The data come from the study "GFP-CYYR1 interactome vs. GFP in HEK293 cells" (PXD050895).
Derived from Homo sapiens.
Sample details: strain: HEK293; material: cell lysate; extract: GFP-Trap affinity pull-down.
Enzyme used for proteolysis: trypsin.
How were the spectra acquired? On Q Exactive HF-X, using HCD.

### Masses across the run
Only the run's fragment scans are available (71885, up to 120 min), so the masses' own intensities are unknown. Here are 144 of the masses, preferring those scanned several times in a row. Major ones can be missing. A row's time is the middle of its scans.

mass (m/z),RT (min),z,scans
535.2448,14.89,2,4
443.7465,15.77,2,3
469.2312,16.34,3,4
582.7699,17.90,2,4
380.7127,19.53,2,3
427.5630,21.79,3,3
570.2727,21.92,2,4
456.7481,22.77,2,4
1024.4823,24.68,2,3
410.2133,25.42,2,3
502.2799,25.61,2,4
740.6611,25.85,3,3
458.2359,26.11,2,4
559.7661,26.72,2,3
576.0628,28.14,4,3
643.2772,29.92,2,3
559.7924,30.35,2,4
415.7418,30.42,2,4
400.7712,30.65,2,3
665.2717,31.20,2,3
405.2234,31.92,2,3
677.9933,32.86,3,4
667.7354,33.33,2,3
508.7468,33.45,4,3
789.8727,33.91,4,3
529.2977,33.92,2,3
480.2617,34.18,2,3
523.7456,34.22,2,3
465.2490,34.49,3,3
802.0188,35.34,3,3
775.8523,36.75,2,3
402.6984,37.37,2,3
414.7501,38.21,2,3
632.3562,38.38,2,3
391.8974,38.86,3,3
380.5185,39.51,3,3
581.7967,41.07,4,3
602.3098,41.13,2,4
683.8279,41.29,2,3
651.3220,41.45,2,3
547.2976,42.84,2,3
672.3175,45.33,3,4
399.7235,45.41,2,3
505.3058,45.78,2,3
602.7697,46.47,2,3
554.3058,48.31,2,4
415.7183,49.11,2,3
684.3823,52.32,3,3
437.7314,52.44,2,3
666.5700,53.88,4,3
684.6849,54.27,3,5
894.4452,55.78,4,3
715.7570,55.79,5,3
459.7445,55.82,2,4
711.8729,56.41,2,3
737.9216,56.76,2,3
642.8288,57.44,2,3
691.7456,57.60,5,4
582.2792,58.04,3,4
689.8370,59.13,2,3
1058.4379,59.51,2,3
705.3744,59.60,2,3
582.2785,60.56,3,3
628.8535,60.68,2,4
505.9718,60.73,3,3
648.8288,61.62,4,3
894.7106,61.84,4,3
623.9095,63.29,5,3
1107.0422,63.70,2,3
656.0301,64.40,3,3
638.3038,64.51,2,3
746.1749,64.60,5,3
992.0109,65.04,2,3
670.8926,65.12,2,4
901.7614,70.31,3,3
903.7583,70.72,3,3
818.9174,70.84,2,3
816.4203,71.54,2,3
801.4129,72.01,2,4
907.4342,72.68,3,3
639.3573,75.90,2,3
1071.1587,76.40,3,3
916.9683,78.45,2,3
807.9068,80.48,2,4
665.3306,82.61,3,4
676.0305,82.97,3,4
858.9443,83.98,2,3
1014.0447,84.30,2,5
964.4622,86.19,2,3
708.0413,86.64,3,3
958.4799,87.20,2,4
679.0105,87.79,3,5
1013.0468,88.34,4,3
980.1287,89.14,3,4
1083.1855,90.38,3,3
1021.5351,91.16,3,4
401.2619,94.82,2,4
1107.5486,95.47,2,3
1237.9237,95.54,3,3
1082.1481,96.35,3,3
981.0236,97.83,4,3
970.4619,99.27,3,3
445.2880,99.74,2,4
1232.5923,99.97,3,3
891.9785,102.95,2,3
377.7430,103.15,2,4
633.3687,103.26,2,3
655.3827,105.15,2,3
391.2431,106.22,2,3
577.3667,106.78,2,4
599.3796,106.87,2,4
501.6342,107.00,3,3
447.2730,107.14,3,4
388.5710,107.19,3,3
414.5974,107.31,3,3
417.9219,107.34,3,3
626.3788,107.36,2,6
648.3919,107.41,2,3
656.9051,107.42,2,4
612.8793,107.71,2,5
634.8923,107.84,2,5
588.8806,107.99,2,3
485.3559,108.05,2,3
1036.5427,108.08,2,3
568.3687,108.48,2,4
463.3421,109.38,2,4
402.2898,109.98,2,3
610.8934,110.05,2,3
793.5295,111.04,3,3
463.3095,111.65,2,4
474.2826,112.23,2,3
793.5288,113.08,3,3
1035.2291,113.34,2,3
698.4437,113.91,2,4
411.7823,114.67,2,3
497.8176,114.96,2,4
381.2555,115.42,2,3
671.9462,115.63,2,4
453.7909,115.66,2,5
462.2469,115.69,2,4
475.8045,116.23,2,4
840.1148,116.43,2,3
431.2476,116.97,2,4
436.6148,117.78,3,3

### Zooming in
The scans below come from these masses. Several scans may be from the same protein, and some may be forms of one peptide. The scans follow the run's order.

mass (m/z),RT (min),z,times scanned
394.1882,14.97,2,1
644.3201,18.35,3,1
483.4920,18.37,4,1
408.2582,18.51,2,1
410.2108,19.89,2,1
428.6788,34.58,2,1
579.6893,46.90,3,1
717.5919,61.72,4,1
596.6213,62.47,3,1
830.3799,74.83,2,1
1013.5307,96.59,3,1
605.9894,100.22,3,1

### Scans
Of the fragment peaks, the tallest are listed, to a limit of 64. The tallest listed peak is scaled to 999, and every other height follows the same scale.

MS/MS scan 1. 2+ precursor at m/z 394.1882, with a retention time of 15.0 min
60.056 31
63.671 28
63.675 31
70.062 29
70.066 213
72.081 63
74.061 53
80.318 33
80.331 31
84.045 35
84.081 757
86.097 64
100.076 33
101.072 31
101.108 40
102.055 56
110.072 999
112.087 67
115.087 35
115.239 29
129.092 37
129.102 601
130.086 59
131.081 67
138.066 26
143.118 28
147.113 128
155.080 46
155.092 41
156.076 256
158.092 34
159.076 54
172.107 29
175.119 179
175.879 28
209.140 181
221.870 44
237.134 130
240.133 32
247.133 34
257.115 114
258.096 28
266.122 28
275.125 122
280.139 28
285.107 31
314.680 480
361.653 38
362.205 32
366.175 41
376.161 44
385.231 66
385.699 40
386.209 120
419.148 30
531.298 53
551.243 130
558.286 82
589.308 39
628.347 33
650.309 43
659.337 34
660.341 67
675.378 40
Fragment matches: 175.119 = y(1) +R; 551.243 = y(5); 650.309 = y(6) +V; 237.134 = b(2) +HV; 158.092 = y(1)-NH3; 209.140 = a(2); 72.081 = imm V; 110.072 = imm H; 112.087 = imm R-NH3
Leading candidate: HVSSSDR
Confidence: likely

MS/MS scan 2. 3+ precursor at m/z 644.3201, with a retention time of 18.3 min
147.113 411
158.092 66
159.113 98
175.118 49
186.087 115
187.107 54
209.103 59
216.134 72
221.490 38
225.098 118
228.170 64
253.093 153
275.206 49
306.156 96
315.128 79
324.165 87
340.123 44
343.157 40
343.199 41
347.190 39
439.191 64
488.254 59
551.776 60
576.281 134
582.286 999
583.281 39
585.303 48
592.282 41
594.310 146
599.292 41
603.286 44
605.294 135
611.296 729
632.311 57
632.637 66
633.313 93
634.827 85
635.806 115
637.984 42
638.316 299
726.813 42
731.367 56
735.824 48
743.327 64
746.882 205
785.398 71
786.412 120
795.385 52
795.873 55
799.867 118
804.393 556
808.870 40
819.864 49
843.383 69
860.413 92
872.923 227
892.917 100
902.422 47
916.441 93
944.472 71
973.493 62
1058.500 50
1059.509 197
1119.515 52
Fragment matches: 147.113 = y(1) +K; 275.206 = y(2) +K; 633.313 = y(11) 2+; 746.882 = y(13) 2+ +NL; 804.393 = y(14) 2+ +D; 872.923 = y(15) 2+ +H; 582.286 = y(15) 3+; 916.441 = y(16) 2+ +S; 611.296 = y(16) 3+; 187.107 = b(2) +VS; 324.165 = b(3) +H; 439.191 = b(4) +D; 892.917 = b(16) 2+; 216.134 = y(4)-H2O 2+; 795.385 = y(14)-H2O 2+; 795.873 = y(14)-NH3 2+; 306.156 = b(3)-H2O; 819.864 = b(15)-H2O 2+; 159.113 = a(2); 638.316 = parent-H2O 3+; 340.123 = int(SHD); 343.157 = int(DNL)
Leading candidate: VSHDNLTVERDESSSKK
Confidence: probable

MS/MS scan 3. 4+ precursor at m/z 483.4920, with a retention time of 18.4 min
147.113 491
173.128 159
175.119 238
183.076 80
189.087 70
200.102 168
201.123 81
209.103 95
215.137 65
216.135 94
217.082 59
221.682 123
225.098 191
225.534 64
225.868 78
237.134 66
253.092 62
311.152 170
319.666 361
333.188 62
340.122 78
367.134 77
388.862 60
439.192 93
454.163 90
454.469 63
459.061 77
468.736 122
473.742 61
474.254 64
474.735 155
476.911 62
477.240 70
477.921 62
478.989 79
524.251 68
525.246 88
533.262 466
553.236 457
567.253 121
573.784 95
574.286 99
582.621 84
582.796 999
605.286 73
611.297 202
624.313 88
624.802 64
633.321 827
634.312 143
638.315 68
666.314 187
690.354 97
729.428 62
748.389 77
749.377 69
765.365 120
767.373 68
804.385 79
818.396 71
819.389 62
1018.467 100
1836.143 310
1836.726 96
Same neutral mass as scan 2, at another charge and at about the same time. Recurring here: scan 2's b(4), y(1), y(11) 2+, y(14) 2+ and y(16) 3+.
Fragment matches: 147.113 = y(1) +K; 468.736 = y(8) 2+; 533.262 = y(9) 2+ +E; 582.796 = y(10) 2+ +V; 388.862 = y(10) 3+; 633.321 = y(11) 2+ +T; 804.385 = y(14) 2+ +DNL; 611.297 = y(16) 3+ +SH; 439.192 = b(4); 553.236 = b(5) +N; 666.314 = b(6) +L; 767.373 = b(7) +T; 216.135 = y(4)-H2O 2+; 524.251 = y(9)-H2O 2+; 573.784 = y(10)-H2O 2+; 574.286 = y(10)-NH3 2+; 624.313 = y(11)-H2O 2+; 624.802 = b(11)-H2O 2+; 478.989 = parent-H2O 4+; 173.128 = int(TV-CO); 189.087 = int(ES-CO); 201.123 = int(TV); 215.137 = int(LT); 217.082 = int(ES); 225.098 = int(SH); 253.092 = int(HD); 340.122 = int(SHD); 367.134 = int(HDN)
Leading candidate: VSHDNLTVERDESSSKK
Confidence: confident

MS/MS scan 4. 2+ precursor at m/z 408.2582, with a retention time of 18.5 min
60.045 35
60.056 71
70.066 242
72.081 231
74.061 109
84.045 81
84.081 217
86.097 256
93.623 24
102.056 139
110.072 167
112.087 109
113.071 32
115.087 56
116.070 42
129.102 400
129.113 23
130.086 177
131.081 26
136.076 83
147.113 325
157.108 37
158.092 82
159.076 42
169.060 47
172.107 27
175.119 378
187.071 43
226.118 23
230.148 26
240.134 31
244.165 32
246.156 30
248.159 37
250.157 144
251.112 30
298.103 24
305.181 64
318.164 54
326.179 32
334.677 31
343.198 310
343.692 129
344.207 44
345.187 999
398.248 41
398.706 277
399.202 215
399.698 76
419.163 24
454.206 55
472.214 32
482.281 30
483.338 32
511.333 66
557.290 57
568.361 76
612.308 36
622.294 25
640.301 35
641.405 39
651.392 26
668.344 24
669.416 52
Fragment matches: 147.113 = y(1) +K; 248.159 = y(2) +T; 305.181 = y(3) +G; 398.248 = b(3) +RQI; 511.333 = b(4) +I; 568.361 = b(5) +G; 129.102 = y(1)-H2O; 130.086 = y(1)-NH3; 230.148 = y(2)-H2O; 641.405 = y(6)-H2O; 651.392 = b(6)-H2O; 129.113 = a(1); 483.338 = a(4); 74.061 = imm T; 84.045 = imm Q-NH3; 84.081 = imm K-NH3; 86.097 = imm L/I; 112.087 = imm R-NH3
Leading candidate: RQIIGTK
Confidence: confident

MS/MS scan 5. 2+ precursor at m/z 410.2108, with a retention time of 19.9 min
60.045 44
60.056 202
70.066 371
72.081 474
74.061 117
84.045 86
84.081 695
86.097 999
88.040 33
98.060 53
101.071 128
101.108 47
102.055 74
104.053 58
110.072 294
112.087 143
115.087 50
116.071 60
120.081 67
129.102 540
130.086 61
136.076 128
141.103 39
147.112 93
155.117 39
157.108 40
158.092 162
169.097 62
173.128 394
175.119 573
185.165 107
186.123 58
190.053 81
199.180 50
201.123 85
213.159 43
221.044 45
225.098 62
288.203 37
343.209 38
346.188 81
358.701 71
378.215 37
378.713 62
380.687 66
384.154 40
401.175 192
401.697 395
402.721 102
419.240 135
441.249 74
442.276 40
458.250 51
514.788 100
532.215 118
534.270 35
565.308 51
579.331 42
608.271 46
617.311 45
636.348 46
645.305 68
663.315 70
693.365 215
Fragment matches: no assignments
Leading candidate: unknown

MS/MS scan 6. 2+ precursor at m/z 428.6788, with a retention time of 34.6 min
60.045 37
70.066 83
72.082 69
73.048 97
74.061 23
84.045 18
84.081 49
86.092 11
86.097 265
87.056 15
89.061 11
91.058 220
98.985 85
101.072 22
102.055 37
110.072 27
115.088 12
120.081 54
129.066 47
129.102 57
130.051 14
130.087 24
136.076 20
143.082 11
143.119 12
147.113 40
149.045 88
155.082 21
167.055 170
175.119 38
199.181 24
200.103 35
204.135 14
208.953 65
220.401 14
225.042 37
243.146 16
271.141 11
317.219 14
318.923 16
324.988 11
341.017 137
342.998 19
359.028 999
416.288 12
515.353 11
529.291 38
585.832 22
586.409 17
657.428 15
Fragment matches: 147.113 = y(1) +K; 130.051 = b(1) +(+42.01)-S; 129.102 = y(1)-H2O; 130.087 = y(1)-NH3; 102.055 = a(1); 60.045 = imm S; 84.045 = imm E-H2O; 84.081 = imm K-NH3; 87.056 = imm N; 120.081 = imm F
Leading candidate: (+42.01)-SSNECFK
Confidence: probable
Likely co-fragmented peptide: AGAAAVVLGK/2 at m/z 428.77, with 129.066 = b(2); 200.103 = b(3); 204.135 = y(2); 271.141 = b(4); 317.219 = y(3); 416.288 = y(4); 515.353 = y(5); 657.428 = y(7)

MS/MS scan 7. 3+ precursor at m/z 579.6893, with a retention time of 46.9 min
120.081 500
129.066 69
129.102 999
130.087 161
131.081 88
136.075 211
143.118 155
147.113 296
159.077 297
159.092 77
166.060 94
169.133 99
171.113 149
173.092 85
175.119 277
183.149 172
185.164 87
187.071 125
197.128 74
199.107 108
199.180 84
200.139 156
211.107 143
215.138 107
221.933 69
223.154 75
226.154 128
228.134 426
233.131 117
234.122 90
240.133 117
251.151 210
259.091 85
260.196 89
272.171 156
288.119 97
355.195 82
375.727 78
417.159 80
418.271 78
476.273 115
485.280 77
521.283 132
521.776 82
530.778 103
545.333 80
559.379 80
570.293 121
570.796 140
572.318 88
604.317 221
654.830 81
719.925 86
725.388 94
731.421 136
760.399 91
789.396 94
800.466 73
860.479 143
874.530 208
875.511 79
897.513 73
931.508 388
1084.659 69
Fragment matches: 147.113 = y(1) +K; 260.196 = y(2) +I; 559.379 = y(5) +SVI; 874.530 = y(8) +TDV; 1084.659 = y(10) +PI; 719.925 = y(13) 2+ +PKE; 171.113 = b(2) +VA; 375.727 = b(7) 2+; 129.102 = y(1)-H2O; 130.087 = y(1)-NH3; 143.118 = a(2)
Leading candidate: VAKPKEPITDVSVIIK
Confidence: probable

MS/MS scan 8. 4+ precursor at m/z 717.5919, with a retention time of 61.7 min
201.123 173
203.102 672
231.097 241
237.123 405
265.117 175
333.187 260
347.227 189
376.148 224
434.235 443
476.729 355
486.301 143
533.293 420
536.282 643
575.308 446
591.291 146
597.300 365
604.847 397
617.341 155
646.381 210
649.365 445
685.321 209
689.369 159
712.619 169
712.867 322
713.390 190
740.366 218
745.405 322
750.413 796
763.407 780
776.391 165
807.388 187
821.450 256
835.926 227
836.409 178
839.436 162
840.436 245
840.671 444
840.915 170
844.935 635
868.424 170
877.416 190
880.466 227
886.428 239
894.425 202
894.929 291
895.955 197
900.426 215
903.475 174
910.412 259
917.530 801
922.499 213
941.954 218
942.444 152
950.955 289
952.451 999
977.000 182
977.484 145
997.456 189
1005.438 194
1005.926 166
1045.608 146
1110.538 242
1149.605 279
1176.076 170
Fragment matches: 536.282 = y(5); 649.365 = y(6) +L; 750.413 = y(7) +T; 821.450 = y(8) +A; 922.499 = y(9) +T; 201.123 = y(2)-NH3; 740.366 = y(15)-H2O 2+
Leading candidate: KLLMM(+15.99)AGIDDCYTSARGCTATLGNFAK
Confidence: possible
Close rivals: KLLM(+15.99)MAGIDDCYTSARGCTATLGNFAK [unlikely]
The peaks do not settle the modification site.
Likely co-fragmented peptide: TEGEHSKEVIKPYDWTYTTDYKGTLLGESLK/5 at m/z 718.56, with 231.097 = b(2); 347.227 = y(3); 533.293 = y(5); 646.381 = y(6); 917.530 = y(9); 997.456 = b(9); 1110.538 = b(10)

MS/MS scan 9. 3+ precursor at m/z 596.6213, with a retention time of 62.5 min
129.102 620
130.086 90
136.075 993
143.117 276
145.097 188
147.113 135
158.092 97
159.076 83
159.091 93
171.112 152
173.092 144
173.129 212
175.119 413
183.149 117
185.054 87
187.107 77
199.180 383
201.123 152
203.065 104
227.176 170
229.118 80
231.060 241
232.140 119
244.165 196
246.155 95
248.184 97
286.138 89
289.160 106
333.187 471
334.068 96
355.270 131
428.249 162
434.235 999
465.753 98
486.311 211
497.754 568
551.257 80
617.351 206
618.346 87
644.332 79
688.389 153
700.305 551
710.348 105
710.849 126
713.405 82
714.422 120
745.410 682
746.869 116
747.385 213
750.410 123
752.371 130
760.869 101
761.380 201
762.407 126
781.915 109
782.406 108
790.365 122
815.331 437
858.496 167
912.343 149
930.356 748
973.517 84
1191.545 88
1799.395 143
Fragment matches: 175.119 = y(1) +R; 246.155 = y(2) +A; 333.187 = y(3) +S; 434.235 = y(4) +T; 700.305 = y(6) +CY; 815.331 = y(7) +D; 930.356 = y(8) +D; 355.270 = b(3) +KLL; 486.311 = b(4) +M; 617.351 = b(5) +M; 688.389 = b(6) +A; 745.410 = b(7) +G; 858.496 = b(8) +I; 973.517 = b(9) +D; 1191.545 = b(11) +DC; 158.092 = y(1)-NH3; 912.343 = y(8)-H2O; 143.117 = int(GI-CO); 159.076 = int(SA); 171.112 = int(GI); 199.180 = int(LL-CO); 201.123 = int(ID-CO); 203.065 = int(DD-CO); 227.176 = int(LL); 229.118 = int(ID); 231.060 = int(DD); 286.138 = int(GID); 334.068 = int(DDC); 136.075 = imm Y
Leading candidate: KLLMMAGIDDCYTSAR
Confidence: confident

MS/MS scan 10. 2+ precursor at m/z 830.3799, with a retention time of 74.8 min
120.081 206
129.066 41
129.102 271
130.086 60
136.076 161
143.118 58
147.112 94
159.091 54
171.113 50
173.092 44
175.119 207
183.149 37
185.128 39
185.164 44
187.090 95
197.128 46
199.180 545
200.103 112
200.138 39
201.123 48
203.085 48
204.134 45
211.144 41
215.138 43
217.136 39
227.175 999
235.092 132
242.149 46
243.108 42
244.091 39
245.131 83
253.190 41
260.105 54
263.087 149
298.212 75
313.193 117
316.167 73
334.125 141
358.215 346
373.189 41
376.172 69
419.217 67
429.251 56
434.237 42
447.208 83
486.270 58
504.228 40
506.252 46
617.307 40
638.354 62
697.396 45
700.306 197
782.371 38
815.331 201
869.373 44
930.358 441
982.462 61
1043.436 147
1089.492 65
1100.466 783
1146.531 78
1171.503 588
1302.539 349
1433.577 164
Relative to scan 9, this peptide measures about 128.10 Da lighter. The peaks in common include scan 9's y(1), y(4), y(6), y(7) and y(8). Shifted by that mass: that scan's b(3) to 227.175 (b(2) here), b(4) to 358.215 (b(3) here), b(7) to 617.307 (b(6) here).
Fragment matches: 175.119 = y(1) +R; 434.237 = y(4) +TSA; 700.306 = y(6) +CY; 815.331 = y(7) +D; 930.358 = y(8) +D; 1043.436 = y(9) +I; 1100.466 = y(10) +G; 1171.503 = y(11) +A; 1302.539 = y(12) +M; 1433.577 = y(13) +M; 227.175 = b(2) +LL; 358.215 = b(3) +M; 617.307 = b(6) +MAG; 199.180 = a(2); 129.066 = int(AG); 143.118 = int(GI-CO); 171.113 = int(GI); 203.085 = int(MA); 217.136 = int(LM-CO); 235.092 = int(MM-CO); 242.149 = int(AGI); 245.131 = int(LM); 260.105 = int(MAG); 263.087 = int(MM); 334.125 = int(MMA); 373.189 = int(MAGI); 376.172 = int(LMM); 447.208 = int(LMMA); 136.076 = imm Y
Leading candidate: LLMMAGIDDCYTSAR
Confidence: confident

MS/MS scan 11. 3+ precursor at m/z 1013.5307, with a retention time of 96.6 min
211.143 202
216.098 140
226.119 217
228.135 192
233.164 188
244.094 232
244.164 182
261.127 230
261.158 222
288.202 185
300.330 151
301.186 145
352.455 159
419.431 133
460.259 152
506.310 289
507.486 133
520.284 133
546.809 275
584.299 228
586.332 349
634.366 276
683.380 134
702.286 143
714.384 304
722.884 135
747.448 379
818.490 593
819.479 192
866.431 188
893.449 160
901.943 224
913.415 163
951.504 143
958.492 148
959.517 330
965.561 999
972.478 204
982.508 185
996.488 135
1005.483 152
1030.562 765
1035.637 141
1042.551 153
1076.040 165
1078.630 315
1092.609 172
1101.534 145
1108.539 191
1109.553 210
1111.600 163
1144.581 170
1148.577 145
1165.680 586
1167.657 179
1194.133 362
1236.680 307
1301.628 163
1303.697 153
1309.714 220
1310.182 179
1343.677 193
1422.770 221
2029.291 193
Fragment matches: 288.202 = y(2) +LR; 506.310 = y(4) +AF; 634.366 = y(5) +Q; 747.448 = y(6) +L; 818.490 = y(7) +A; 965.561 = y(8) +F; 1078.630 = y(9) +L; 1165.680 = y(10) +S; 1422.770 = y(13) +DAA; 520.284 = b(4); 959.517 = b(8); 1030.562 = b(9) +A; 1343.677 = b(12) +PSE; 722.884 = b(13) 2+ +T; 866.431 = b(16) 2+ +ATD; 901.943 = b(17) 2+ +A; 996.488 = y(19)-NH3 2+; 893.449 = b(17)-NH3 2+; 972.478 = b(19)-NH3 2+; 1194.133 = b(23)-H2O 2+; 211.143 = int(PI); 233.164 = int(LF-CO); 261.158 = int(LF)
Leading candidate: SYLRPITQAPSETATDAASLFALQAFLR
Confidence: probable

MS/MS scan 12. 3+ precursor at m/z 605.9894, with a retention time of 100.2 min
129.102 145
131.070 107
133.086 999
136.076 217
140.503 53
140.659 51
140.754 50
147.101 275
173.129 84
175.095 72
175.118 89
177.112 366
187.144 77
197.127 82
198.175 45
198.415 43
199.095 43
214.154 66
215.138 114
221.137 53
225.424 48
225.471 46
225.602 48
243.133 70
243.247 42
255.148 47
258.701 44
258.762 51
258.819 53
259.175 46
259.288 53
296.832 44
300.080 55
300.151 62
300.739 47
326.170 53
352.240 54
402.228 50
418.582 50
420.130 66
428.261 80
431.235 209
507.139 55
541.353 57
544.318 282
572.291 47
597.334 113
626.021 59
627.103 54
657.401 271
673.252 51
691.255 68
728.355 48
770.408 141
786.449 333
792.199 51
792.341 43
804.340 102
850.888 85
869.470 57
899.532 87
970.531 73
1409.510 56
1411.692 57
Fragment matches: 175.118 = y(1) +R; 431.235 = y(3) +QQ; 544.318 = y(4) +I; 657.401 = y(5) +I; 786.449 = y(6) +E; 899.532 = y(7) +I; 215.138 = b(2) +LT; 691.255 = b(6); 804.340 = b(7) +L; 197.127 = b(2)-H2O; 326.170 = b(3)-H2O; 673.252 = b(6)-H2O; 187.144 = a(2)
Leading candidate: LTEECDLLIEIIQQR
Confidence: confident

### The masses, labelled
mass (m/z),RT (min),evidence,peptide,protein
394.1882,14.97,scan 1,HVSSSDR (uncertain),"TBC1D23, if the peptide is right"
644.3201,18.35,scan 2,VSHDNLTVERDESSSKK,MID1
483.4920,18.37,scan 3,VSHDNLTVERDESSSKK,MID1
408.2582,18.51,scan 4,RQIIGTK,MID1
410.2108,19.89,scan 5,no label,-
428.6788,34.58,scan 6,(+42.01)-SSNECFK,CNBP
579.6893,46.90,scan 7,VAKPKEPITDVSVIIK,DENND4A
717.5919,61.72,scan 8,KLLMM(+15.99)AGIDDCYTSARGCTATLGNFAK (site uncertain),RPS2
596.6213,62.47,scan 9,KLLMMAGIDDCYTSAR,RPS2
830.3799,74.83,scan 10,LLMMAGIDDCYTSAR,RPS2
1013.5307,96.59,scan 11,SYLRPITQAPSETATDAASLFALQAFLR,DENND4A
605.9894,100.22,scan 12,LTEECDLLIEIIQQR,MID1

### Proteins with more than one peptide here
- Scans 2, 3, 4 and 12: 3 peptides of E3 ubiquitin-protein ligase Midline-1 (MID1, O15344). These scans cover residues 262-283 and 499-515 of its 667 residues.
- Scans 7 and 11: 2 peptides of C-myc promoter-binding protein (DENND4A, Q7Z401). These scans cover residues 38-53 and 579-606 of its 1863 residues.
- Scans 8, 9 and 10: 3 peptides of Small ribosomal subunit protein uS5 (RPS2, P15880). These scans cover residues 212-238 of its 293 residues.